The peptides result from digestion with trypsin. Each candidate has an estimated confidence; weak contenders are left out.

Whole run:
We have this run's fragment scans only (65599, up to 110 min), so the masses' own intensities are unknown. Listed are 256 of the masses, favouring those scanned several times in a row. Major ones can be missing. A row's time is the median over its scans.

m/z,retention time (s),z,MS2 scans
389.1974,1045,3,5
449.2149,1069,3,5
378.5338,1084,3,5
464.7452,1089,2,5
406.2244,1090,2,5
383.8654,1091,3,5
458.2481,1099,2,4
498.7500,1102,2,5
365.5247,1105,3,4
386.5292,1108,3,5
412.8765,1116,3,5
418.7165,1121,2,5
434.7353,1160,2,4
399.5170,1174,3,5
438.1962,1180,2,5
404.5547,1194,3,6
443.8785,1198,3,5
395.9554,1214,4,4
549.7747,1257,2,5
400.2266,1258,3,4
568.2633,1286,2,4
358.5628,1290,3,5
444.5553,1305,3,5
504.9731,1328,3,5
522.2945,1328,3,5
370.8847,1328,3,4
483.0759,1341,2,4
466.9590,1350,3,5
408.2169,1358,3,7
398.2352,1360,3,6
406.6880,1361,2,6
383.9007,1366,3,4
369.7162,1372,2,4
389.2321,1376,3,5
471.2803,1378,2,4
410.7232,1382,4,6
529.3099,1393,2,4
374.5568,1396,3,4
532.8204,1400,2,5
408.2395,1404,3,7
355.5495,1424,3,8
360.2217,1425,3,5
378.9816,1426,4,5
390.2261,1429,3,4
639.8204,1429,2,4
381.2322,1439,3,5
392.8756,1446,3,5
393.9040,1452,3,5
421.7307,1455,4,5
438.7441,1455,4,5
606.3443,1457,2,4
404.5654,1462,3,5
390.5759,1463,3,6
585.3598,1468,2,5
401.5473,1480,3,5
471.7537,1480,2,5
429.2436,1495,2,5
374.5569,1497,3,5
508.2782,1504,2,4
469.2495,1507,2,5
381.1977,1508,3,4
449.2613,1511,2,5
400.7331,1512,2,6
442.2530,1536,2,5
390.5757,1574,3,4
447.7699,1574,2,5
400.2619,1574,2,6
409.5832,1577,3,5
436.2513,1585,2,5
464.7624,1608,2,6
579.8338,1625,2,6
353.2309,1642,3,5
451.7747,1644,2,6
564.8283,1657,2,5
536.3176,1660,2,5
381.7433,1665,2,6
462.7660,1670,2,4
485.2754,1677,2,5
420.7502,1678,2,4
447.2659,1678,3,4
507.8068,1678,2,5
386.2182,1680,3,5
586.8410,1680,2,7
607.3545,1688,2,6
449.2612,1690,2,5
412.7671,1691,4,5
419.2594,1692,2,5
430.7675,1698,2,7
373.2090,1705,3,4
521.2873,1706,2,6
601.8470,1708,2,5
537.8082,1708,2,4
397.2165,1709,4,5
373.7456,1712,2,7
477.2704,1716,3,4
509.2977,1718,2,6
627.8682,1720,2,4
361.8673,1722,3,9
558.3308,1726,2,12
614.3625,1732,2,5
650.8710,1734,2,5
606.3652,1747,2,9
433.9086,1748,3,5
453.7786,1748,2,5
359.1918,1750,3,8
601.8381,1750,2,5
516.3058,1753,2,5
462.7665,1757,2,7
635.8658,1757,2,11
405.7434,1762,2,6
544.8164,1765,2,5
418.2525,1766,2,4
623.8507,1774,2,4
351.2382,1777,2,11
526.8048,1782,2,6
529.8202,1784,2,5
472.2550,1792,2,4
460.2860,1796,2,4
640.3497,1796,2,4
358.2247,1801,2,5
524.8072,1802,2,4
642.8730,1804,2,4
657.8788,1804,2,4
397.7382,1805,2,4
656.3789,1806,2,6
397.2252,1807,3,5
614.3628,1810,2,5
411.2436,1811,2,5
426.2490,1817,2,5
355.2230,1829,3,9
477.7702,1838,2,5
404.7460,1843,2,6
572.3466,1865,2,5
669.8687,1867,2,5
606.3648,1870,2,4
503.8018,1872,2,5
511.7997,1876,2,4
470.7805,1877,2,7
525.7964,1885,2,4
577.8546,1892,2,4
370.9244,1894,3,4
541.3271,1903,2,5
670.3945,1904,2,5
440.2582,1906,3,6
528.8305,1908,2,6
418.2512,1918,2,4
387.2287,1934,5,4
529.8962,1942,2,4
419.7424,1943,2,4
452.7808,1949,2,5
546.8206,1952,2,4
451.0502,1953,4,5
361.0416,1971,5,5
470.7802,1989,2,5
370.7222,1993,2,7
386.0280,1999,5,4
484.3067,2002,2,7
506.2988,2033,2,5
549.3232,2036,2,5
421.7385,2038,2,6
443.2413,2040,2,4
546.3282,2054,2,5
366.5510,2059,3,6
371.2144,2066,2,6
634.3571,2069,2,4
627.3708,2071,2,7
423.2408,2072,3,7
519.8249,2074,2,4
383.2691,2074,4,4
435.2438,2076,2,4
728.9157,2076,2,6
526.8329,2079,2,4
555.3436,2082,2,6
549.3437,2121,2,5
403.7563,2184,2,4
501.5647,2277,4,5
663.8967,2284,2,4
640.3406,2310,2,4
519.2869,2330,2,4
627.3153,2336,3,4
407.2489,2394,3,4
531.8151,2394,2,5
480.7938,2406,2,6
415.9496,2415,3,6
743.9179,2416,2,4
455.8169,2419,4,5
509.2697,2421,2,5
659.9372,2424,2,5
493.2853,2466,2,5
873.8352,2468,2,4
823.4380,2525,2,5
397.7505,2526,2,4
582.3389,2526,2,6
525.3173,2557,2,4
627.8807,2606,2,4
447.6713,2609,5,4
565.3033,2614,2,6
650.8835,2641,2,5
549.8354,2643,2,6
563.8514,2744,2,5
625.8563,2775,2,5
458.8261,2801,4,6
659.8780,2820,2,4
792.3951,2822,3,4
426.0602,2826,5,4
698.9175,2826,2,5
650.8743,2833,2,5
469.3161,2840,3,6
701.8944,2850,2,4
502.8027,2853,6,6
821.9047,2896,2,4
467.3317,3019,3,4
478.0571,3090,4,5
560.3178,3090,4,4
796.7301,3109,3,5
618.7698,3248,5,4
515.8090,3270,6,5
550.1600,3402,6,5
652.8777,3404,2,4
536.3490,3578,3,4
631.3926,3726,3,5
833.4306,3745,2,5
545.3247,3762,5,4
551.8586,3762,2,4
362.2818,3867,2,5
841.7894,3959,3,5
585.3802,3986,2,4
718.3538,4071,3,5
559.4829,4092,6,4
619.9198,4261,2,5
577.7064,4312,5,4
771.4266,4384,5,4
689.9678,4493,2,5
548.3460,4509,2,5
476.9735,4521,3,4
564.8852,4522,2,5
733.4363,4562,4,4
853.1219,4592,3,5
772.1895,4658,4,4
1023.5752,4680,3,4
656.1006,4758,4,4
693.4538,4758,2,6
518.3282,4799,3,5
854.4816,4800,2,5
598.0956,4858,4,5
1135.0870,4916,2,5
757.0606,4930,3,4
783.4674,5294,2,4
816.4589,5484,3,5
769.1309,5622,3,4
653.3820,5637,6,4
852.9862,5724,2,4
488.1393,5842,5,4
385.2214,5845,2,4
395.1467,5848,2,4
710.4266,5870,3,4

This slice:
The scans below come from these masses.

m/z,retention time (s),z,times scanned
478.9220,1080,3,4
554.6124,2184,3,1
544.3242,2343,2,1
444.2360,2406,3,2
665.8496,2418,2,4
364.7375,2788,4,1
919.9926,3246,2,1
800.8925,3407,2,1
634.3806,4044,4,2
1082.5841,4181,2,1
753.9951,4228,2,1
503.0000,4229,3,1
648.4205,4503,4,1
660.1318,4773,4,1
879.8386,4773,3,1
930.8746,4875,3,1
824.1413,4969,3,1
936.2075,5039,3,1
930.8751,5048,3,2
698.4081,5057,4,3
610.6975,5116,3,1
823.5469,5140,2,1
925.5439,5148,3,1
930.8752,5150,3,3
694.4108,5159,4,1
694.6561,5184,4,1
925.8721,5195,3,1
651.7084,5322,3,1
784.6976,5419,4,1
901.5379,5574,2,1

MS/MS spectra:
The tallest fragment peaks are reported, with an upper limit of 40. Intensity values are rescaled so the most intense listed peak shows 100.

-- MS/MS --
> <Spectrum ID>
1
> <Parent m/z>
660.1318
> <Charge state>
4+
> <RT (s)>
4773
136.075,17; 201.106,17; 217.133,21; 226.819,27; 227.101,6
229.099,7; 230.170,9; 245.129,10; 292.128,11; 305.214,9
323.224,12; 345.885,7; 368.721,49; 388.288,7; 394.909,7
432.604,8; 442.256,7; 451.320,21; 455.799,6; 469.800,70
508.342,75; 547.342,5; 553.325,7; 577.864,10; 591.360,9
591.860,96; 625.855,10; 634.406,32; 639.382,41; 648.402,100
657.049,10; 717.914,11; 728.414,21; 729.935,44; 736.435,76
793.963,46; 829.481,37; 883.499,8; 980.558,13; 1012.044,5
Annotated peaks: 451.320 (y(1) +K[+304.2071]), 508.342 (y(2) +G), 639.382 (y(3) +M), 736.435 (y(4) +P), 368.721 (y(4)²⁺), 883.499 (y(5) +F), 442.256 (y(5)²⁺), 980.558 (y(6) +P), 469.800 (b(3)²⁺ +[+304.2071]-SNK[+304.2071]), 591.860 (b(5)²⁺ +PF), 648.402 (b(6)²⁺ +I), 729.935 (b(7)²⁺ +Y), 793.963 (b(8)²⁺ +Q), 829.481 (b(9)²⁺ +A), 201.106 (internal PM-CO), 217.133 (internal PF-CO), 229.099 (internal PM), 245.129 (internal PF), 292.128 (internal YQ), 136.075 (imm Y), 305.214 (cleaved tag)
Peptide call: [+304.2071]-SNK[+304.2071]PFIYQAPFPMGK[+304.2071]
How sure: 99%

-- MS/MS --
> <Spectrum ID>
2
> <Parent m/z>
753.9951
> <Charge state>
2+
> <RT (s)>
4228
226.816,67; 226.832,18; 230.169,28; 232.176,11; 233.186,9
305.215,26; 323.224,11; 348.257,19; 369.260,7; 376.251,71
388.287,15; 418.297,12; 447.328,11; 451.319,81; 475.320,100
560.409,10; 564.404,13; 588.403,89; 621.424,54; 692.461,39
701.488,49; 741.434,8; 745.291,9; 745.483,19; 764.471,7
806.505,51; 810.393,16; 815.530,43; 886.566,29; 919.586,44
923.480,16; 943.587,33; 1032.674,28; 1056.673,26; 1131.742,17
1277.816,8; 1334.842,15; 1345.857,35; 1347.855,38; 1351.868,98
Annotated peaks: 451.319 (y(1) +K[+304.2071]), 564.404 (y(2) +I), 621.424 (y(3) +G), 692.461 (y(4) +A), 806.505 (y(5) +N), 919.586 (y(6) +L), 1032.674 (y(7) +I), 1131.742 (y(8) +V), 376.251 (b(1) +[+304.2071]-A), 475.320 (b(2) +V), 588.403 (b(3) +I), 701.488 (b(4) +L), 815.530 (b(5) +N), 886.566 (b(6) +A), 943.587 (b(7) +G), 1056.673 (b(8) +I), 348.257 (a(1)), 447.328 (a(2)), 560.409 (a(3)), 745.483 (parent-NH3²⁺), 305.215 (cleaved tag)
Peptide call: [+304.2071]-AVILNAGIK[+304.2071]
How sure: 99%

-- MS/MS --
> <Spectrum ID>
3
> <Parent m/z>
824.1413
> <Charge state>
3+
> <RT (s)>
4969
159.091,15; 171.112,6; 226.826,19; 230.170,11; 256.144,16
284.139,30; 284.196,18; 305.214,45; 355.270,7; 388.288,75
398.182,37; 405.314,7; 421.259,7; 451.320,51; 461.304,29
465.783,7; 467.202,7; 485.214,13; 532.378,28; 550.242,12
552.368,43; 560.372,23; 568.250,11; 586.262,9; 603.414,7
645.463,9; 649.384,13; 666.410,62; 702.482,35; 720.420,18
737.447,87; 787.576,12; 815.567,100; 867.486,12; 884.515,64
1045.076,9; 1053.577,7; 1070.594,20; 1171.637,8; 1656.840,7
Annotated peaks: 451.320 (y(1) +K[+304.2071]), 552.368 (y(2) +T), 666.410 (y(3) +N), 737.447 (y(4) +A), 884.515 (y(5) +F), 1070.594 (y(6) +W), 1171.637 (y(7) +T), 171.112 (b(2) +LG), 284.196 (b(3) +I), 815.567 (b(5) +VK[+304.2071]), 867.486 (b(12)²⁺), 649.384 (y(3)-NH3), 720.420 (y(4)-NH3), 1053.577 (y(6)-NH3), 787.576 (a(5)), 256.144 (internal PW-CO), 284.139 (internal PW), 398.182 (internal PWN), 485.214 (internal PWNS), 532.378 (internal VK[+304.2071]), 586.262 (internal PWNST), 645.463 (internal IVK[+304.2071]), 702.482 (internal GIVK[+304.2071]), 159.091 (imm W), 305.214 (cleaved tag)
Peptide call: LGIVK[+304.2071]PWNSTWFANTK[+304.2071]
How sure: 99%

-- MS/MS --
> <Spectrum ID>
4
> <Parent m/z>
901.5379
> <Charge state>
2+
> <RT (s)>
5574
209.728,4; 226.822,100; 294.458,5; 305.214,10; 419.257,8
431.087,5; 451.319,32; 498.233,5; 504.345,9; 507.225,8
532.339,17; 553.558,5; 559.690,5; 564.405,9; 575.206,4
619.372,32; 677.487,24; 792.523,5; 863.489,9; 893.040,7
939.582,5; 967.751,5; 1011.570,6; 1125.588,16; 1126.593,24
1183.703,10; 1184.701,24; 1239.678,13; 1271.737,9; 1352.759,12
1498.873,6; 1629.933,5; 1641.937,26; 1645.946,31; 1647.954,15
Annotated peaks: 451.319 (y(1) +K[+304.2071]), 564.405 (y(2) +L), 677.487 (y(3) +L), 939.582 (y(5) +FD), 1183.703 (y(7) +PF), 419.257 (b(2) +[+304.2071]-GG), 532.339 (b(3) +L), 619.372 (b(4) +S), 863.489 (b(6) +PF), 1125.588 (b(8) +FD), 504.345 (a(3)), 507.225 (internal PFFD), 305.214 (cleaved tag)
Peptide call: [+304.2071]-GGLSPFFDLLK[+304.2071]
How sure: 99%

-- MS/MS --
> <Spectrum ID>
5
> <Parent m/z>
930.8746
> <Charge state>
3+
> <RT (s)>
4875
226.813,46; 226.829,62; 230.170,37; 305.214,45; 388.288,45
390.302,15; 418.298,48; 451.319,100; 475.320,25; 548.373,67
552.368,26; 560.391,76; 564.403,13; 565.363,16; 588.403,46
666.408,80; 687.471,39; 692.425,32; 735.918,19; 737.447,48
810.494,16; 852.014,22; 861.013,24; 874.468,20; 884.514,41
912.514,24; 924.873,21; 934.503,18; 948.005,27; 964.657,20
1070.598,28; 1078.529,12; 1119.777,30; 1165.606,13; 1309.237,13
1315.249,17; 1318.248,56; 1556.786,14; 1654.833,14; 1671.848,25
Relative to scan 3, this peptide measures about 320.20 Da heavier. Shared peaks include that scan's y(1), y(2), y(3), y(4), y(5) and y(6).
Annotated peaks: 451.319 (y(1) +K[+304.2071]), 552.368 (y(2) +T), 666.408 (y(3) +N), 737.447 (y(4) +A), 884.514 (y(5) +F), 1070.598 (y(6) +W), 1671.848 (y(11)), 418.298 (b(1) +[+304.2071]-L), 475.320 (b(2) +G), 588.403 (b(3) +I), 687.471 (b(4) +V), 1119.777 (b(5) +K[+304.2071]), 560.391 (b(5)²⁺), 810.494 (b(9)²⁺), 861.013 (b(10)²⁺ +T), 1556.786 (y(10)-H2O), 1654.833 (y(11)-NH3), 852.014 (b(10)-H2O²⁺), 390.302 (a(1)), 924.873 (parent-H2O³⁺), 305.214 (cleaved tag)
Peptide call: [+304.2071]-LGIVK[+304.2071]PW[+15.9949]NSTWFANTK[+304.2071]
How sure: 60%
Runners-up: [+304.2071]-LGIVK[+304.2071]P[+15.9949]WNSTWFANTK[+304.2071] (prob. 15%)

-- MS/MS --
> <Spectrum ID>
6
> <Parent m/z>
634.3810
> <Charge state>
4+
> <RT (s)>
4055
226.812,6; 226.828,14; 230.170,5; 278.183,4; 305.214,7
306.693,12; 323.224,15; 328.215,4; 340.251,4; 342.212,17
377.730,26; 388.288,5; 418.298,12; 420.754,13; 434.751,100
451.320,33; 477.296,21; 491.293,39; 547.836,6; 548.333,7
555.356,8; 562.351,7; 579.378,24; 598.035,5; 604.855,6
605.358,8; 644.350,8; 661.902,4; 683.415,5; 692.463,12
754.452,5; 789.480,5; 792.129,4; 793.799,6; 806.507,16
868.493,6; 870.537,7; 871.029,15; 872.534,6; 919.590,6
Annotated peaks: none
Peptide call: no peptide assigned
A peptide near this m/z would explain some peaks: [+304.2071]-IHGAANILNLQK[+304.2071] (3+), giving 451.320 (y(1)), 555.356 (b(2)), 579.378 (y(2)), 683.415 (b(4)), 692.463 (y(3)), 754.452 (b(5)), 806.507 (y(4)), 868.493 (b(6)), 919.590 (y(5))

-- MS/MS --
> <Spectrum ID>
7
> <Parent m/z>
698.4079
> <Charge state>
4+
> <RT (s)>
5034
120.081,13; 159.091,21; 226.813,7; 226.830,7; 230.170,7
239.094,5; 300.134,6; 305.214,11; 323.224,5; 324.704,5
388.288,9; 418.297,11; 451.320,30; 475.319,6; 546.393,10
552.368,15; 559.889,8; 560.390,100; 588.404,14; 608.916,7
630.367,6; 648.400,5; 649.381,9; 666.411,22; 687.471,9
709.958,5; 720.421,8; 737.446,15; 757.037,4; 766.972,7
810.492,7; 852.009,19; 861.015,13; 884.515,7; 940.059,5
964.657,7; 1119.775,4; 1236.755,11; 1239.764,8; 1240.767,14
Compared with scan 3, the neutral mass is about 320.20 Da heavier. Shared peaks include scan 3's y(1), y(2), y(3), y(4) and y(5).
Annotated peaks: 451.320 (y(1) +K[+304.2071]), 552.368 (y(2) +T), 666.411 (y(3) +N), 737.446 (y(4) +A), 884.515 (y(5) +F), 418.297 (b(1) +[+304.2071]-L), 475.319 (b(2) +G), 588.404 (b(3) +I), 687.471 (b(4) +V), 1119.775 (b(5) +K[+304.2071]), 560.390 (b(5)²⁺), 608.916 (b(6)²⁺ +P), 709.958 (b(7)²⁺ +W[+15.9949]), 766.972 (b(8)²⁺ +N), 810.492 (b(9)²⁺ +S), 861.015 (b(10)²⁺ +T), 648.400 (y(3)-H2O), 649.381 (y(3)-NH3), 324.704 (y(3)-H2O²⁺), 720.421 (y(4)-NH3), 852.009 (b(10)-H2O²⁺), 300.134 (internal PW[+15.9949]), 120.081 (imm F), 159.091 (imm W), 305.214 (cleaved tag)
Peptide call: [+304.2071]-LGIVK[+304.2071]PW[+15.9949]NSTWFANTK[+304.2071]
How sure: 85%

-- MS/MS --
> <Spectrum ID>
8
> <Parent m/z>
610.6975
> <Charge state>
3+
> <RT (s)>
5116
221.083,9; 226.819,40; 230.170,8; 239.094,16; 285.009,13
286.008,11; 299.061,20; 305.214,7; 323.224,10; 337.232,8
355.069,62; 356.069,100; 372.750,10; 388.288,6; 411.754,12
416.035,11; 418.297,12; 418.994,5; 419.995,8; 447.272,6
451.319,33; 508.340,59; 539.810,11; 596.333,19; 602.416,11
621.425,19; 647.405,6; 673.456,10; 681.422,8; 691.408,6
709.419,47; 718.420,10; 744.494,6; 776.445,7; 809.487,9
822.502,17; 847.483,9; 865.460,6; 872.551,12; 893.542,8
Annotated peaks: 451.319 (y(1) +K[+304.2071]), 508.340 (y(2) +G), 621.425 (y(3) +I), 809.487 (y(5) +GM), 596.333 (b(3) +[+304.2071]-GFS), 709.419 (b(4) +I), 822.502 (b(5) +I), 893.542 (b(6) +A), 691.408 (b(4)-H2O), 681.422 (a(4)), 305.214 (cleaved tag)
Peptide call: [+304.2071]-GFSIIAQGMIGK[+304.2071]
How sure: 99%

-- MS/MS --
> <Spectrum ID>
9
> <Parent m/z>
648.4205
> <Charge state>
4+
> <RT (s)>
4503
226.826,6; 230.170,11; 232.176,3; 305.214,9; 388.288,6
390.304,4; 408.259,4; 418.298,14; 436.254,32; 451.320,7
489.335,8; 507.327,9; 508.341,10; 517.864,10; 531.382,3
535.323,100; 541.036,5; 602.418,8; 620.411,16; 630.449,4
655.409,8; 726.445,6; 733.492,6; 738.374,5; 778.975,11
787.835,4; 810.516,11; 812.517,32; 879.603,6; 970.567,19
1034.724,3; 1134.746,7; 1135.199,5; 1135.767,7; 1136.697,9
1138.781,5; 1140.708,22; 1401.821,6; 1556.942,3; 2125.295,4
Annotated peaks: 451.320 (y(1) +K[+304.2071]), 508.341 (y(2) +G), 655.409 (y(3) +F), 726.445 (y(4) +A), 970.567 (y(6) +PF), 1556.942 (y(9) +PGK[+304.2071]), 778.975 (y(9)²⁺), 418.298 (b(1) +[+304.2071]-L), 489.335 (b(2) +A), 602.418 (b(3) +I), 1034.724 (b(4) +K[+304.2071]), 517.864 (b(4)²⁺), 541.036 (b(7)³⁺ +PGK[+304.2071]), 390.304 (a(1)), 305.214 (cleaved tag)
Peptide call: [+304.2071]-LAIK[+304.2071]PGK[+304.2071]PFAFGK[+304.2071]
How sure: 99%

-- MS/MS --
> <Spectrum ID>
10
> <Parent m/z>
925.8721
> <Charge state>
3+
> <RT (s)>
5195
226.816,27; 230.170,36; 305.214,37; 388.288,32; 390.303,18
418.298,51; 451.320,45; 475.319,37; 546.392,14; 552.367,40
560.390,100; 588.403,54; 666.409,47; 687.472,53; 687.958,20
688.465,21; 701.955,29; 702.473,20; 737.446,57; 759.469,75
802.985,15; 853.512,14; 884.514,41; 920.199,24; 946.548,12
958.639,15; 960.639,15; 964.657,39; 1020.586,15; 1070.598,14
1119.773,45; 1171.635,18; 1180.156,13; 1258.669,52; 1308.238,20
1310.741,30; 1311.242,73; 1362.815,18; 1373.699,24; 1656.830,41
Compared with scan 3, the neutral mass is about 305.19 Da heavier. Recurring here: that scan's y(1), y(2), y(3), y(4), y(5), y(6) and y(7).
Annotated peaks: 451.320 (y(1) +K[+304.2071]), 552.367 (y(2) +T), 666.409 (y(3) +N), 737.446 (y(4) +A), 884.514 (y(5) +F), 1070.598 (y(6) +W), 1171.635 (y(7) +T), 1258.669 (y(8) +S), 1373.699 (y(9) +N[+0.9840]), 1656.830 (y(11) +PW), 418.298 (b(1) +[+304.2071]-L), 475.319 (b(2) +G), 588.403 (b(3) +I), 687.472 (b(4) +V), 1119.773 (b(5) +K[+304.2071]), 560.390 (b(5)²⁺), 701.955 (b(7)²⁺ +PW), 759.469 (b(8)²⁺ +N[+0.9840]), 802.985 (b(9)²⁺ +S), 853.512 (b(10)²⁺ +T), 946.548 (b(11)²⁺ +W), 390.303 (a(1)), 920.199 (parent-NH3³⁺), 305.214 (cleaved tag)
Peptide call: [+304.2071]-LGIVK[+304.2071]PWN[+0.9840]STWFANTK[+304.2071]
How sure: 99%

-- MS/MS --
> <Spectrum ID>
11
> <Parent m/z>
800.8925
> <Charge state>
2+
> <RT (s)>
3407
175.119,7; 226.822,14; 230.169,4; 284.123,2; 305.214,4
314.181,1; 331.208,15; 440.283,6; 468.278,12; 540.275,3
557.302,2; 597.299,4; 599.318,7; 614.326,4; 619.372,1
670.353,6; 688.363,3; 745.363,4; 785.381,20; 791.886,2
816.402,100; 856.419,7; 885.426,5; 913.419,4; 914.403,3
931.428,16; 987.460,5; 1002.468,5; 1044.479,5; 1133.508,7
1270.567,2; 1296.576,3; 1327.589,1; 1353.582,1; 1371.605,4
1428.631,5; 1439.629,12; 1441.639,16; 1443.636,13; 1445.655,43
Annotated peaks: 175.119 (y(1) +R), 331.208 (y(3) +GV), 557.302 (y(5) +PE), 614.326 (y(6) +G), 745.363 (y(7) +M), 816.402 (y(8) +A), 931.428 (y(9) +N[+0.9840]), 1002.468 (y(10) +A), 1133.508 (y(11) +M), 468.278 (b(1) +[+304.2071]-Y), 599.318 (b(2) +M), 670.353 (b(3) +A), 785.381 (b(4) +N[+0.9840]), 856.419 (b(5) +A), 987.460 (b(6) +M), 1044.479 (b(7) +G), 1270.567 (b(9) +PE), 1327.589 (b(10) +G), 314.181 (y(3)-NH3), 540.275 (y(5)-NH3), 597.299 (y(6)-NH3), 913.419 (y(9)-H2O), 914.403 (y(9)-NH3), 440.283 (a(1)), 791.886 (parent-H2O²⁺), 284.123 (internal GPE), 305.214 (cleaved tag)
Peptide call: [+304.2071]-YMAN[+0.9840]AMGPEGVR
How sure: 99%

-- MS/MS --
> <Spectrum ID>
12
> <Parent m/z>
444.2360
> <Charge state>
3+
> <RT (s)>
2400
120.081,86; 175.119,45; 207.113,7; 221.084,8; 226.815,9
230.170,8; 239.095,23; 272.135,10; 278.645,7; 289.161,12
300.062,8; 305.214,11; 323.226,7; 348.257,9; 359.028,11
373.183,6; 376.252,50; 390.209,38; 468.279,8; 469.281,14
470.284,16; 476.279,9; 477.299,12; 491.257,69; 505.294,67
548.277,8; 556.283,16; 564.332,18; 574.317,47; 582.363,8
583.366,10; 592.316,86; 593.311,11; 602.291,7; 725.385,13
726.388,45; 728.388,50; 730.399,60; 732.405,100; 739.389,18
Annotated peaks: 175.119 (y(1) +R), 289.161 (y(2) +N), 390.209 (y(3) +T), 491.257 (y(4) +T), 376.252 (b(1) +[+304.2071]-A), 505.294 (b(2) +E), 739.389 (b(4) +SF), 272.135 (y(2)-NH3), 373.183 (y(3)-NH3), 574.317 (b(3)-H2O), 348.257 (a(1)), 477.299 (a(2)), 564.332 (a(3)), 120.081 (imm F), 305.214 (cleaved tag)
Peptide call: [+304.2071]-AESFTTTNR
How sure: 99%

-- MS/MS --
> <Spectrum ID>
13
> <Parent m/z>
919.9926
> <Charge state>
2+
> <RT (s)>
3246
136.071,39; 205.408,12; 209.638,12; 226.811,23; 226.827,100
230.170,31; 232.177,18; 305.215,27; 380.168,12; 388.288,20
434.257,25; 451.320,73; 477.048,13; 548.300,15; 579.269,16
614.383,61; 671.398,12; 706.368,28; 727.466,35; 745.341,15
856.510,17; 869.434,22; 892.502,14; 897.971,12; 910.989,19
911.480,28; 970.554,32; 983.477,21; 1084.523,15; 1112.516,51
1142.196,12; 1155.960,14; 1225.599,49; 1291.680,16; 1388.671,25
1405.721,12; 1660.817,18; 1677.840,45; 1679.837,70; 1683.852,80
Annotated peaks: 451.320 (y(1) +K[+304.2071]), 614.383 (y(2) +Y), 727.466 (y(3) +I), 856.510 (y(4) +E), 970.554 (y(5) +N), 1291.680 (y(8) +GTY), 1405.721 (y(9) +N), 434.257 (b(1) +[+304.2071]-E), 548.300 (b(2) +N), 706.368 (b(4) +GT), 869.434 (b(5) +Y), 983.477 (b(6) +N), 1112.516 (b(7) +E), 1225.599 (b(8) +I), 1388.671 (b(9) +Y), 1084.523 (a(7)), 910.989 (parent-H2O²⁺), 911.480 (parent-NH3²⁺), 305.215 (cleaved tag)
Peptide call: [+304.2071]-ENGTYNEIYK[+304.2071]
How sure: 99%

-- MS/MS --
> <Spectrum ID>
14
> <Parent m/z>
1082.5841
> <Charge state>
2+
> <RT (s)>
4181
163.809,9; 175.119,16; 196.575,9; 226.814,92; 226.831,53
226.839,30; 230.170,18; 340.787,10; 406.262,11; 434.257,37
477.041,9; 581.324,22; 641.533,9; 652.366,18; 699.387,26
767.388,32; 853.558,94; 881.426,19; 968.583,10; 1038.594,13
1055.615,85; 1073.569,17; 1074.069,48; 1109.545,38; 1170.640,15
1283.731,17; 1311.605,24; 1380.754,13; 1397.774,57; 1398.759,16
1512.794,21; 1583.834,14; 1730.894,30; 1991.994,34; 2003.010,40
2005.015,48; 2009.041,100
Annotated peaks: 175.119 (y(1) +R), 853.558 (y(4) +FK[+304.2071]V), 968.583 (y(5) +D), 1055.615 (y(6) +S), 1170.640 (y(7) +D), 1283.731 (y(8) +L), 1397.774 (y(9) +N), 699.387 (y(9)²⁺), 1512.794 (y(10) +D), 1583.834 (y(11) +A), 1730.894 (y(12) +F), 434.257 (b(1) +[+304.2071]-E), 581.324 (b(2) +F), 652.366 (b(3) +A), 767.388 (b(4) +D), 881.426 (b(5) +N), 1109.545 (b(7) +LD), 1311.605 (b(9) +SD), 1038.594 (y(6)-NH3), 1380.754 (y(9)-NH3), 406.262 (a(1)), 1073.569 (parent-H2O²⁺), 1074.069 (parent-NH3²⁺)
Peptide call: [+304.2071]-EFADNLDSDFK[+304.2071]VR
How sure: 99%

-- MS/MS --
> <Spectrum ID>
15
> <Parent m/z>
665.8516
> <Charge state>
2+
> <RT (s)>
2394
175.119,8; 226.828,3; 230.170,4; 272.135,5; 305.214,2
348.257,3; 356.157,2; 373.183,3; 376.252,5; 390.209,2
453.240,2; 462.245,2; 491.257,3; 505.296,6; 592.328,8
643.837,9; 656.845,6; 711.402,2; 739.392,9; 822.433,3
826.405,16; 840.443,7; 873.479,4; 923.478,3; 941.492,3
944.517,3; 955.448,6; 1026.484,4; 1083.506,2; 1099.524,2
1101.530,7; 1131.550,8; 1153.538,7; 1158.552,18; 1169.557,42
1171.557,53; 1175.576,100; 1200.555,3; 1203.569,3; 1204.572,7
The same neutral mass as scan 12, in a different charge state and at about the same time. Shared peaks include scan 12's b(1), b(2), b(4), y(1), y(3) and y(4).
Annotated peaks: 175.119 (y(1) +R), 390.209 (y(3) +TN), 491.257 (y(4) +T), 826.405 (y(7) +SFT), 955.448 (y(8) +E), 376.252 (b(1) +[+304.2071]-A), 505.296 (b(2) +E), 592.328 (b(3) +S), 739.392 (b(4) +F), 840.443 (b(5) +T), 941.492 (b(6) +T), 272.135 (y(2)-NH3), 373.183 (y(3)-NH3), 822.433 (b(5)-H2O), 923.478 (b(6)-H2O), 348.257 (a(1)), 711.402 (a(4)), 656.845 (parent-H2O²⁺), 305.214 (cleaved tag)
Peptide call: [+304.2071]-AESFTTTNR
How sure: 99%

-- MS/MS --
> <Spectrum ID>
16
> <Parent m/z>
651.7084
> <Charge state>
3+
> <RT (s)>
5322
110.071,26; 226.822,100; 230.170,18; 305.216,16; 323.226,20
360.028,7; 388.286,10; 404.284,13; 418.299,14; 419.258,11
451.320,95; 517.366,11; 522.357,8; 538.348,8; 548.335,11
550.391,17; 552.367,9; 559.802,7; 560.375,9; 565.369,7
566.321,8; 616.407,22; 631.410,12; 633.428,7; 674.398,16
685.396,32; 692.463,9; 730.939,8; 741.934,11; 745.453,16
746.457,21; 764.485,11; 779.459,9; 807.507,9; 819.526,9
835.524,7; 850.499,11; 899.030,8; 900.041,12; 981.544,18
Annotated peaks: 451.320 (y(1) +K[+304.2071]), 522.357 (y(2) +A), 764.485 (y(4) +LE), 835.524 (y(5) +A), 404.284 (b(1) +[+304.2071]-V), 517.366 (b(2) +I), 779.459 (b(4) +FD), 850.499 (b(5) +A), 981.544 (b(6) +M), 559.802 (b(7)²⁺ +H), 110.071 (imm H), 305.216 (cleaved tag)
Peptide call: [+304.2071]-VIFDAMHALEAK[+304.2071]
How sure: 99%

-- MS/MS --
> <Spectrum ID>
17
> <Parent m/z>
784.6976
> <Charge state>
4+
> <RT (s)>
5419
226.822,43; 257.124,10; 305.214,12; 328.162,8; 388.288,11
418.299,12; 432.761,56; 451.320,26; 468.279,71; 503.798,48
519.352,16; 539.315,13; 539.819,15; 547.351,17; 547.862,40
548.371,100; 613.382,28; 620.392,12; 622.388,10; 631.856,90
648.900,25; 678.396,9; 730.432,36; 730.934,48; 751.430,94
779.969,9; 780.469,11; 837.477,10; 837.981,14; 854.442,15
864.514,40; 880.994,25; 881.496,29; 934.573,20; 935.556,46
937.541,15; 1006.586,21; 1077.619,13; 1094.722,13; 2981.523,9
Annotated peaks: 451.320 (y(1) +K[+304.2071]), 548.371 (y(2) +P), 519.352 (y(4)²⁺ +GK[+304.2071]), 1094.722 (y(5) +G), 547.862 (y(5)²⁺), 613.382 (y(6)²⁺ +M), 648.900 (y(7)²⁺ +A), 730.432 (y(8)²⁺ +Y), 779.969 (y(9)²⁺ +V), 837.477 (y(10)²⁺ +D), 880.994 (y(11)²⁺ +S), 937.541 (y(12)²⁺ +L), 418.299 (b(1) +[+304.2071]-L), 622.388 (b(3) +FG), 751.430 (b(4) +E), 864.514 (b(5) +I), 935.556 (b(6) +A), 1006.586 (b(7) +A), 1077.619 (b(8) +A), 547.351 (b(2)-H2O), 257.124 (internal AAN), 328.162 (internal AAAN), 678.396 (internal MGGK[+304.2071]), 305.214 (cleaved tag), 730.934 (y(8)²⁺ iso1), 780.469 (y(9)²⁺ iso1), 837.981 (y(10)²⁺ iso1), 881.496 (y(11)²⁺ iso1)
Peptide call: [+304.2071]-LFGEIAAANALSDVYAMGGK[+304.2071]PK[+304.2071]
How sure: 99%

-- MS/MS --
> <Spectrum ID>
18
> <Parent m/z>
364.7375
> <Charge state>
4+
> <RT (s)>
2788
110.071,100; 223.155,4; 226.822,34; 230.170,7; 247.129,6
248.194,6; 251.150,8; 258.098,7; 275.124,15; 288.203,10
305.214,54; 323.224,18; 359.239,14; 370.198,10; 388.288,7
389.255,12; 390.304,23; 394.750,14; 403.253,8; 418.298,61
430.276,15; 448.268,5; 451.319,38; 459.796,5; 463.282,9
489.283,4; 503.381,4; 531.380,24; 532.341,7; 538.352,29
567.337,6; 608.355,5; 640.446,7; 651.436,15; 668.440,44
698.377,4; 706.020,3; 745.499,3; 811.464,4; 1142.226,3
Annotated peaks: 451.319 (y(1) +K[+304.2071]), 538.352 (y(2) +S), 651.436 (y(3) +L), 394.750 (y(4)²⁺ +H), 463.282 (y(5)²⁺ +H), 418.298 (b(1) +[+304.2071]-L), 531.380 (b(2) +I), 668.440 (b(3) +H), 403.253 (b(4)²⁺ +H), 459.796 (b(5)²⁺ +L), 390.304 (a(1)), 640.446 (a(3)), 223.155 (internal IH-CO), 247.129 (internal HH-CO), 251.150 (internal IH), 275.124 (internal HH), 110.071 (imm H), 305.214 (cleaved tag)
Peptide call: [+304.2071]-LIHHLSK[+304.2071]
How sure: 99%

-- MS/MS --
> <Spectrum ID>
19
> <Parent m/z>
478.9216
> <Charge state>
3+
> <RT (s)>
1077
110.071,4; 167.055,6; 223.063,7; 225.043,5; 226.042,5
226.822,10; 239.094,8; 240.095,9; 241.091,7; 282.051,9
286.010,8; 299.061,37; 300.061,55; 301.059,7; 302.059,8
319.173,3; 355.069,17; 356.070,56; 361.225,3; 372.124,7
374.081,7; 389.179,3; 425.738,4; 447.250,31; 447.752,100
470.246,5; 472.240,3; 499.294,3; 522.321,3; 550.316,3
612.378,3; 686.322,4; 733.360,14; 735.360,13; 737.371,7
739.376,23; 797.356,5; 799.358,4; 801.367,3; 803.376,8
Annotated peaks: 470.246 (y(4)), 686.322 (y(6) +TD), 499.294 (b(2) +[+304.2071]-HG), 612.378 (b(3) +L), 110.071 (imm H)
Peptide call: [+304.2071]-HGLHTDASHR
How sure: 90%

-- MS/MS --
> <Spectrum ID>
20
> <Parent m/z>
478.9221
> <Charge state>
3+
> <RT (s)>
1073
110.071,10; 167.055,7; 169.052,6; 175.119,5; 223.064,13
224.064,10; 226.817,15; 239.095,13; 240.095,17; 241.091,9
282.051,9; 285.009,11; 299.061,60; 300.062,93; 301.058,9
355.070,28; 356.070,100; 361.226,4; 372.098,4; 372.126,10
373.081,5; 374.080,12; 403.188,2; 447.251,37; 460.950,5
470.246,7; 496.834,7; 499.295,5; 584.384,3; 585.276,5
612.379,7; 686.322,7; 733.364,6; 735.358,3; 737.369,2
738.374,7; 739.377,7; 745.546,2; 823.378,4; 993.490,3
Same precursor as scan 19 and at about the same time. Shared peaks include that scan's b(2), b(3), y(4) and y(6).
Annotated peaks: 175.119 (y(1) +R), 470.246 (y(4) +ASH), 585.276 (y(5) +D), 686.322 (y(6) +T), 823.378 (y(7) +H), 993.490 (y(9) +GL), 499.295 (b(2) +[+304.2071]-HG), 612.379 (b(3) +L), 403.188 (y(7)-H2O²⁺), 584.384 (a(3)), 110.071 (imm H)
Peptide call: [+304.2071]-HGLHTDASHR
How sure: 90%

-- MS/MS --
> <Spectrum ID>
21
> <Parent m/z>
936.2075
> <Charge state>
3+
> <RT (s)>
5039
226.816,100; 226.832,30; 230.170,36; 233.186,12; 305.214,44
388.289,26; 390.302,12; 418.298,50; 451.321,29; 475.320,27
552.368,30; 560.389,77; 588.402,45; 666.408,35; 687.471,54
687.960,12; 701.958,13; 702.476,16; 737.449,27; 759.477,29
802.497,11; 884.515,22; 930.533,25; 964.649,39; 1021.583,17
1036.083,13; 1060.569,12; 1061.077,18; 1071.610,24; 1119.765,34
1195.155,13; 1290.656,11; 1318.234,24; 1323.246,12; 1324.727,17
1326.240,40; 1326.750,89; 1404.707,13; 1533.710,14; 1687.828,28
Relative to scan 3, this peptide measures about 336.20 Da heavier. The peaks in common include that scan's y(1), y(2), y(3), y(4) and y(5).
Annotated peaks: 451.321 (y(1) +K[+304.2071]), 552.368 (y(2) +T), 666.408 (y(3) +N), 737.449 (y(4) +A), 884.515 (y(5) +F), 1290.656 (y(8) +STW[+31.9898]), 1404.707 (y(9) +N), 1687.828 (y(11) +PW), 1060.569 (y(12)²⁺ +K[+304.2071]), 1195.155 (y(15)²⁺ +GIV), 418.298 (b(1) +[+304.2071]-L), 475.320 (b(2) +G), 588.402 (b(3) +I), 687.471 (b(4) +V), 1119.765 (b(5) +K[+304.2071]), 560.389 (b(5)²⁺), 701.958 (b(7)²⁺ +PW), 802.497 (b(9)²⁺ +NS), 390.302 (a(1)), 930.533 (parent-NH3³⁺), 305.214 (cleaved tag), 1061.077 (y(12)²⁺ iso1)
Peptide call: [+304.2071]-LGIVK[+304.2071]PWNSTW[+31.9898]FANTK[+304.2071]
How sure: 85%

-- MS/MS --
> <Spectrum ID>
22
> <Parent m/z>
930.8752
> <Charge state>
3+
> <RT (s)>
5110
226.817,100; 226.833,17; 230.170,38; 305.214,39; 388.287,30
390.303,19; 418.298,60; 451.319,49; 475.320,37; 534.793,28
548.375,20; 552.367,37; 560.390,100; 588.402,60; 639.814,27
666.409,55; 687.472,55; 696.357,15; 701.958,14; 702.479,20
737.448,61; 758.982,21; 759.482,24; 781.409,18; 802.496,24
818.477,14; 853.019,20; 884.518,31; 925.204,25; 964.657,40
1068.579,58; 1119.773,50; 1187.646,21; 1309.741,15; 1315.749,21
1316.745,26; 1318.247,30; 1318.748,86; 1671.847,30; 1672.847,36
Same neutral mass as scan 7, in a different charge state. A modification may sit on another residue here, which would move the fragments between the two sites. The peaks in common include that scan's b(4), b(5), b(5)²⁺, y(1), y(2), y(3), y(4) and y(5).
Annotated peaks: 451.319 (y(1) +K[+304.2071]), 552.367 (y(2) +T), 666.409 (y(3) +N), 737.448 (y(4) +A), 884.518 (y(5) +F), 1187.646 (y(7) +TW[+15.9949]), 1671.847 (y(11)), 418.298 (b(1) +[+304.2071]-L), 475.320 (b(2) +G), 588.402 (b(3) +I), 687.472 (b(4) +V), 1119.773 (b(5) +K[+304.2071]), 560.390 (b(5)²⁺), 701.958 (b(7)²⁺ +PW), 758.982 (b(8)²⁺ +N), 802.496 (b(9)²⁺ +S), 853.019 (b(10)²⁺ +T), 1068.579 (y(6)-H2O), 534.793 (y(6)-H2O²⁺), 390.303 (a(1)), 925.204 (parent-NH3³⁺), 702.479 (internal GIVK[+304.2071]), 305.214 (cleaved tag), 759.482 (b(8)²⁺ iso1), 1672.847 (y(11) iso1)
Peptide call: [+304.2071]-LGIVK[+304.2071]PWNSTW[+15.9949]FANTK[+304.2071]
How sure: 90%

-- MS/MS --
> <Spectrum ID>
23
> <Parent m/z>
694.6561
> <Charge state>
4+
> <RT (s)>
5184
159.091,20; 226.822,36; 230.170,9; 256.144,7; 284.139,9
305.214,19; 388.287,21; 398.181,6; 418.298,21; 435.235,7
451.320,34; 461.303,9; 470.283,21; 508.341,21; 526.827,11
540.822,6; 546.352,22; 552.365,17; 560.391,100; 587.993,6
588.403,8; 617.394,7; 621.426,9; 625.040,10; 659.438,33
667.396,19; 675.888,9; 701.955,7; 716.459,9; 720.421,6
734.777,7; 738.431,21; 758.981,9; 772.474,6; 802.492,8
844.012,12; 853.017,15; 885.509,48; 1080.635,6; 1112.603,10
The same neutral mass as scan 10, at another charge and at about the same time. A modification may sit on another residue here, which would move the fragments between the two sites. Recurring here: that scan's b(1), b(3), b(5)²⁺, b(7)²⁺, y(1) and y(2).
Annotated peaks: 451.320 (y(1) +K[+304.2071]), 552.365 (y(2) +T), 667.396 (y(3) +N[+0.9840]), 738.431 (y(4) +A), 885.509 (y(5) +F), 418.298 (b(1) +[+304.2071]-L), 588.403 (b(3) +GI), 560.391 (b(5)²⁺ +VK[+304.2071]), 701.955 (b(7)²⁺ +PW), 758.981 (b(8)²⁺ +N), 802.492 (b(9)²⁺ +S), 853.017 (b(10)²⁺ +T), 720.421 (y(4)-H2O), 844.012 (b(10)-H2O²⁺), 256.144 (internal PW-CO), 284.139 (internal PW), 398.181 (internal PWN), 159.091 (imm W), 305.214 (cleaved tag)
Peptide call: [+304.2071]-LGIVK[+304.2071]PWNSTWFAN[+0.9840]TK[+304.2071]
How sure: 99%

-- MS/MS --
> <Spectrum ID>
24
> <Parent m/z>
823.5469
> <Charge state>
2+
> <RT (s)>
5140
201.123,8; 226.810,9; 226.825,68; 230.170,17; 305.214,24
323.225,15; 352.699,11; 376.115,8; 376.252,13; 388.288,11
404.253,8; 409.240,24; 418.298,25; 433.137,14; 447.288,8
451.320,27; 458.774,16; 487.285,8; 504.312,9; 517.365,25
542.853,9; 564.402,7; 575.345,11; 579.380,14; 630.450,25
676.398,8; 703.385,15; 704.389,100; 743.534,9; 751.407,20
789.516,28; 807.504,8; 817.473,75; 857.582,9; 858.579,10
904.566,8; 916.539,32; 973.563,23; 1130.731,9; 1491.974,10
Annotated peaks: 451.320 (y(1) +K[+304.2071]), 579.380 (y(3) +GA), 789.516 (y(5) +PL), 418.298 (b(1) +[+304.2071]-I), 517.365 (b(2) +V), 630.450 (b(3) +I), 743.534 (b(4) +I), 857.582 (b(5) +N), 305.214 (cleaved tag)
Peptide call: [+304.2071]-IVIINPLGAK[+304.2071]
How sure: 99%

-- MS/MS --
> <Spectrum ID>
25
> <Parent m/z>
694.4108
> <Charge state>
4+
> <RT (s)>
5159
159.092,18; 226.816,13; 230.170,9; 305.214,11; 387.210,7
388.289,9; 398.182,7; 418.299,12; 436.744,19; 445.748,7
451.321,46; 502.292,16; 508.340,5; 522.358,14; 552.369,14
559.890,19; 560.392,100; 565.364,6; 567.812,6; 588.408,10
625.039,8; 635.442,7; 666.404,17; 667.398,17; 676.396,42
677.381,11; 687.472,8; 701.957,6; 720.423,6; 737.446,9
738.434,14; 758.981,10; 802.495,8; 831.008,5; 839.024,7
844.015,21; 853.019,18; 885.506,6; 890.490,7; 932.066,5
Against scan 3, this peptide measures about 304.21 Da heavier. Recurring here: scan 3's y(1), y(2) and y(4). Moved by the same mass: scan 3's b(3) to 588.408.
Annotated peaks: 451.321 (y(1) +K[+304.2071]), 552.369 (y(2) +T), 737.446 (y(4) +AN), 418.299 (b(1) +[+304.2071]-L), 588.408 (b(3) +GI), 687.472 (b(4) +V), 560.392 (b(5)²⁺ +K[+304.2071]), 701.957 (b(7)²⁺ +PW), 758.981 (b(8)²⁺ +N), 802.495 (b(9)²⁺ +S), 853.019 (b(10)²⁺ +T), 720.423 (y(4)-NH3), 844.015 (b(10)-H2O²⁺), 398.182 (internal PWN), 159.092 (imm W), 305.214 (cleaved tag)
Peptide call: [+304.2071]-LGIVK[+304.2071]PWNSTWFANTK[+304.2071]
How sure: 99%

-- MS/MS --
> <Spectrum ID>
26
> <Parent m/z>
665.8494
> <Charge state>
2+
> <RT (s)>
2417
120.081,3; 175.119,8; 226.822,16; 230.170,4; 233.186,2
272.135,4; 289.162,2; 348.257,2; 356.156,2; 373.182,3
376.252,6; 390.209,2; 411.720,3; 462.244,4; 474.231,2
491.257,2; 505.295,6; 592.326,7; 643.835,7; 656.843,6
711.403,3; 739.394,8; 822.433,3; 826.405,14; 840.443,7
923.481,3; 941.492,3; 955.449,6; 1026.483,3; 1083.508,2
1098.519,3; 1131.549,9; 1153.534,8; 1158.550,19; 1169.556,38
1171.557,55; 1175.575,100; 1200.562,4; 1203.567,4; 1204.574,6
Same neutral mass as scan 12, in a different charge state and at about the same time. Shared peaks include scan 12's b(1), b(2), b(4), y(1), y(2), y(3) and y(4).
Annotated peaks: 175.119 (y(1) +R), 289.162 (y(2) +N), 390.209 (y(3) +T), 491.257 (y(4) +T), 826.405 (y(7) +SFT), 955.449 (y(8) +E), 376.252 (b(1) +[+304.2071]-A), 505.295 (b(2) +E), 592.326 (b(3) +S), 739.394 (b(4) +F), 840.443 (b(5) +T), 941.492 (b(6) +T), 272.135 (y(2)-NH3), 373.182 (y(3)-NH3), 474.231 (y(4)-NH3), 822.433 (b(5)-H2O), 923.481 (b(6)-H2O), 348.257 (a(1)), 711.403 (a(4)), 656.843 (parent-H2O²⁺), 120.081 (imm F)
Peptide call: [+304.2071]-AESFTTTNR
How sure: 99%

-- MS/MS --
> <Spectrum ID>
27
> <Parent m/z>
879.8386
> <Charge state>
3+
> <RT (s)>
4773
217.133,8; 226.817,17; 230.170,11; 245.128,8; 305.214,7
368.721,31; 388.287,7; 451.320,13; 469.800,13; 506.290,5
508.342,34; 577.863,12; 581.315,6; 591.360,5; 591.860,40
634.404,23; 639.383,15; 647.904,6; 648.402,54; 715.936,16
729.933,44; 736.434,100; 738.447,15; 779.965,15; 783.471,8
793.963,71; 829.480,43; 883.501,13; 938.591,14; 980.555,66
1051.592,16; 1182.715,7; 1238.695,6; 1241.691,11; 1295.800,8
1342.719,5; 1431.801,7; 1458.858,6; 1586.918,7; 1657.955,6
The same neutral mass as scan 1, in a different charge state and at about the same time. Shared peaks include that scan's b(9)²⁺, y(1), y(2), y(3), y(4), y(4)²⁺, y(5) and y(6).
Annotated peaks: 451.320 (y(1) +K[+304.2071]), 508.342 (y(2) +G), 639.383 (y(3) +M), 736.434 (y(4) +P), 368.721 (y(4)²⁺), 883.501 (y(5) +F), 980.555 (y(6) +P), 1051.592 (y(7) +A), 1342.719 (y(9) +YQ), 506.290 (b(2) +[+304.2071]-SN), 938.591 (b(3) +K[+304.2071]), 469.800 (b(3)²⁺), 1182.715 (b(5) +PF), 591.860 (b(5)²⁺), 1295.800 (b(6) +I), 648.402 (b(6)²⁺), 1458.858 (b(7) +Y), 729.933 (b(7)²⁺), 1586.918 (b(8) +Q), 793.963 (b(8)²⁺), 1657.955 (b(9) +A), 829.480 (b(9)²⁺), 217.133 (internal PF-CO), 245.128 (internal PF), 305.214 (cleaved tag)
Peptide call: [+304.2071]-SNK[+304.2071]PFIYQAPFPMGK[+304.2071]
How sure: 99%

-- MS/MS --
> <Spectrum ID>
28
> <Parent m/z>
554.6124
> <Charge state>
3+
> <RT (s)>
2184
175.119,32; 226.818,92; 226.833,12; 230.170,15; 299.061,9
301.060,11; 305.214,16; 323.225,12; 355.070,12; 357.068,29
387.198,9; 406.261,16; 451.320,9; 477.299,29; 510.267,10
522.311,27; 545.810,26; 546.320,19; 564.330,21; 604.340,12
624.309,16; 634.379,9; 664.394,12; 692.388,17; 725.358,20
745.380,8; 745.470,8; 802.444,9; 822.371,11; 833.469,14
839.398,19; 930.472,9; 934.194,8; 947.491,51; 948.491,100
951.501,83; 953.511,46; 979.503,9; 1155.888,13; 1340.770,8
Annotated peaks: 175.119 (y(1) +R), 510.267 (y(4) +ATY), 624.309 (y(5) +N), 725.358 (y(6) +T), 839.398 (y(7) +N), 406.261 (b(1) +[+304.2071]-T), 477.299 (b(2) +A), 564.330 (b(3) +S), 692.388 (b(4) +Q), 822.371 (y(7)-NH3), 546.320 (b(3)-H2O), 664.394 (a(4)), 305.214 (cleaved tag)
Peptide call: [+304.2071]-TASQMNTNATYR
How sure: 99%

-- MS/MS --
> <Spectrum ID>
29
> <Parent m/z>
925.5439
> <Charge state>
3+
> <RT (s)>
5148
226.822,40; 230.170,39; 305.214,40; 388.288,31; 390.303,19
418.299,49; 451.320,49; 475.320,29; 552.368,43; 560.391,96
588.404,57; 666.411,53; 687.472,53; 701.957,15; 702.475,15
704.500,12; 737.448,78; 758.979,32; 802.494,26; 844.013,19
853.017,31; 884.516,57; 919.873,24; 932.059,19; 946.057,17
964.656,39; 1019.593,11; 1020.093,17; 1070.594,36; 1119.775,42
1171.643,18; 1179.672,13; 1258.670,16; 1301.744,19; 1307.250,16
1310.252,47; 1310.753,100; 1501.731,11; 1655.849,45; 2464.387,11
Same neutral mass as scan 25, at another charge and at about the same time. Recurring here: that scan's b(5)²⁺, b(7)²⁺, b(8)²⁺, b(9)²⁺, b(10)²⁺, y(1), y(2) and y(4).
Annotated peaks: 451.320 (y(1) +K[+304.2071]), 552.368 (y(2) +T), 666.411 (y(3) +N), 737.448 (y(4) +A), 884.516 (y(5) +F), 1070.594 (y(6) +W), 1171.643 (y(7) +T), 1258.670 (y(8) +S), 1655.849 (y(11) +PWN), 418.299 (b(1) +[+304.2071]-L), 475.320 (b(2) +G), 588.404 (b(3) +I), 687.472 (b(4) +V), 1119.775 (b(5) +K[+304.2071]), 560.391 (b(5)²⁺), 701.957 (b(7)²⁺ +PW), 758.979 (b(8)²⁺ +N), 802.494 (b(9)²⁺ +S), 853.017 (b(10)²⁺ +T), 946.057 (b(11)²⁺ +W), 1019.593 (b(12)²⁺ +F), 844.013 (b(10)-H2O²⁺), 390.303 (a(1)), 919.873 (parent-NH3³⁺), 305.214 (cleaved tag), 1020.093 (b(12)²⁺ iso1)
Peptide call: [+304.2071]-LGIVK[+304.2071]PWNSTWFANTK[+304.2071]
How sure: 99%

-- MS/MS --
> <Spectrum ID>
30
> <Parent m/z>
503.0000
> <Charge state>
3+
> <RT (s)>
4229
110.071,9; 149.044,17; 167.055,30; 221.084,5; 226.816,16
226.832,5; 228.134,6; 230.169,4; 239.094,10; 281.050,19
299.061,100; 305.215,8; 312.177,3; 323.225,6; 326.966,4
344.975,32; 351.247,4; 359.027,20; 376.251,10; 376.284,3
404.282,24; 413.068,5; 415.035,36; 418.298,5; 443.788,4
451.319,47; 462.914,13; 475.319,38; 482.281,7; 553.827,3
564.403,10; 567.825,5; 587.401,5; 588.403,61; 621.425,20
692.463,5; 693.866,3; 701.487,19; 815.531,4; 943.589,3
The same neutral mass as scan 2, at another charge and at about the same time. Shared peaks include that scan's b(3), b(4), b(5), b(7), y(1), y(2), y(3) and y(4).
Annotated peaks: 451.319 (y(1) +K[+304.2071]), 564.403 (y(2) +I), 621.425 (y(3) +G), 692.463 (y(4) +A), 376.251 (b(1) +[+304.2071]-A), 475.319 (b(2) +V), 588.403 (b(3) +I), 701.487 (b(4) +L), 815.531 (b(5) +N), 943.589 (b(7) +AG), 305.215 (cleaved tag)
Peptide call: [+304.2071]-AVILNAGIK[+304.2071]
How sure: 99%

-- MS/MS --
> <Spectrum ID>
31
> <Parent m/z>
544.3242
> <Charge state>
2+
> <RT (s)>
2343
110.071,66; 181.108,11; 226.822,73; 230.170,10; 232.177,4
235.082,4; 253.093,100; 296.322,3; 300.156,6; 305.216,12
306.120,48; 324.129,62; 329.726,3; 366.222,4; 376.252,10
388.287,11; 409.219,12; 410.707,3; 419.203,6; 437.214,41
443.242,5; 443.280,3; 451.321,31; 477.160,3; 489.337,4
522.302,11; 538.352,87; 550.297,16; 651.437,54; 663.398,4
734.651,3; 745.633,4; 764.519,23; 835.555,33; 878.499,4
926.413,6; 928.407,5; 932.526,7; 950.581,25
Annotated peaks: 451.321 (y(1) +K[+304.2071]), 538.352 (y(2) +S), 651.437 (y(3) +I), 764.519 (y(4) +L), 835.555 (y(5) +A), 950.581 (y(6) +D), 253.093 (b(2) +HD), 324.129 (b(3) +A), 437.214 (b(4) +L), 550.297 (b(5) +I), 235.082 (b(2)-H2O), 306.120 (b(3)-H2O), 419.203 (b(4)-H2O), 409.219 (a(4)), 522.302 (a(5)), 300.156 (internal DAL), 110.071 (imm H), 305.216 (cleaved tag)
Peptide call: HDALISK[+304.2071]
How sure: 99%

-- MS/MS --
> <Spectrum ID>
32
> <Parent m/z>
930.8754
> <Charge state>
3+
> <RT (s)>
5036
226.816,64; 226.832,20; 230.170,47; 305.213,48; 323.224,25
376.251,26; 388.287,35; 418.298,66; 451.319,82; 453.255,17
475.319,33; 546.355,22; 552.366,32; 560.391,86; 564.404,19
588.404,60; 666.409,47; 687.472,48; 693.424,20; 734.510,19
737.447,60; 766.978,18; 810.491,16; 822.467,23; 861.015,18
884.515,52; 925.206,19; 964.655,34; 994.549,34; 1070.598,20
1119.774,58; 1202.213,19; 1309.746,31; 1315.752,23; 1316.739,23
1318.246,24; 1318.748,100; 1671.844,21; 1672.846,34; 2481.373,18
The same precursor as scan 22. A modification may sit on another residue here, which would move the fragments between the two sites. Recurring here: that scan's b(5), b(5)²⁺, y(1), y(2), y(3), y(4), y(5) and y(11).
Annotated peaks: 451.319 (y(1) +K[+304.2071]), 552.366 (y(2) +T), 666.409 (y(3) +N), 737.447 (y(4) +A), 884.515 (y(5) +F), 1070.598 (y(6) +W), 1671.844 (y(11)), 418.298 (b(1) +[+304.2071]-L), 475.319 (b(2) +G), 588.404 (b(3) +I), 687.472 (b(4) +V), 1119.774 (b(5) +K[+304.2071]), 560.391 (b(5)²⁺), 766.978 (b(8)²⁺ +PW[+15.9949]N), 810.491 (b(9)²⁺ +S), 861.015 (b(10)²⁺ +T), 925.206 (parent-NH3³⁺), 305.213 (cleaved tag), 1672.846 (y(11) iso1)
Peptide call: [+304.2071]-LGIVK[+304.2071]PW[+15.9949]NSTWFANTK[+304.2071]
How sure: 60%
Runners-up: [+304.2071]-LGIVK[+304.2071]P[+15.9949]WNSTWFANTK[+304.2071] (prob. 15%)

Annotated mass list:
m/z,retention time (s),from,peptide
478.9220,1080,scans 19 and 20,[+304.2071]-HGLHTDASHR
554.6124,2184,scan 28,[+304.2071]-TASQMNTNATYR
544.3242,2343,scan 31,HDALISK[+304.2071]
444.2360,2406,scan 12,[+304.2071]-AESFTTTNR
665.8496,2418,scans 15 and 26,[+304.2071]-AESFTTTNR
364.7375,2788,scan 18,[+304.2071]-LIHHLSK[+304.2071]
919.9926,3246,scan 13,[+304.2071]-ENGTYNEIYK[+304.2071]
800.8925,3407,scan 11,[+304.2071]-YMAN[+0.9840]AMGPEGVR
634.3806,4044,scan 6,no label
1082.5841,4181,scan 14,[+304.2071]-EFADNLDSDFK[+304.2071]VR
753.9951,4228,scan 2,[+304.2071]-AVILNAGIK[+304.2071]
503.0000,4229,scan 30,[+304.2071]-AVILNAGIK[+304.2071]
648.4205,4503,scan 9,[+304.2071]-LAIK[+304.2071]PGK[+304.2071]PFAFGK[+304.2071]
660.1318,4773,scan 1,[+304.2071]-SNK[+304.2071]PFIYQAPFPMGK[+304.2071]
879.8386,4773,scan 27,[+304.2071]-SNK[+304.2071]PFIYQAPFPMGK[+304.2071]
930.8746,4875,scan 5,[+304.2071]-LGIVK[+304.2071]PW[+15.9949]NSTWFANTK[+304.2071] (uncertain)
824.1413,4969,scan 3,LGIVK[+304.2071]PWNSTWFANTK[+304.2071]
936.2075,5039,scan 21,[+304.2071]-LGIVK[+304.2071]PWNSTW[+31.9898]FANTK[+304.2071]
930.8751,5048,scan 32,[+304.2071]-LGIVK[+304.2071]PW[+15.9949]NSTWFANTK[+304.2071] (uncertain)
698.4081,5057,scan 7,[+304.2071]-LGIVK[+304.2071]PW[+15.9949]NSTWFANTK[+304.2071]
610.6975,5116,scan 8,[+304.2071]-GFSIIAQGMIGK[+304.2071]
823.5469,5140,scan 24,[+304.2071]-IVIINPLGAK[+304.2071]
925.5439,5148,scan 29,[+304.2071]-LGIVK[+304.2071]PWNSTWFANTK[+304.2071]
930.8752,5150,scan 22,[+304.2071]-LGIVK[+304.2071]PWNSTW[+15.9949]FANTK[+304.2071]
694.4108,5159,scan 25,[+304.2071]-LGIVK[+304.2071]PWNSTWFANTK[+304.2071]
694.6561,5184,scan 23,[+304.2071]-LGIVK[+304.2071]PWNSTWFAN[+0.9840]TK[+304.2071]
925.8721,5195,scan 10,[+304.2071]-LGIVK[+304.2071]PWN[+0.9840]STWFANTK[+304.2071]
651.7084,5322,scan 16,[+304.2071]-VIFDAMHALEAK[+304.2071]
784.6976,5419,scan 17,[+304.2071]-LFGEIAAANALSDVYAMGGK[+304.2071]PK[+304.2071]
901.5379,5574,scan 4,[+304.2071]-GGLSPFFDLLK[+304.2071]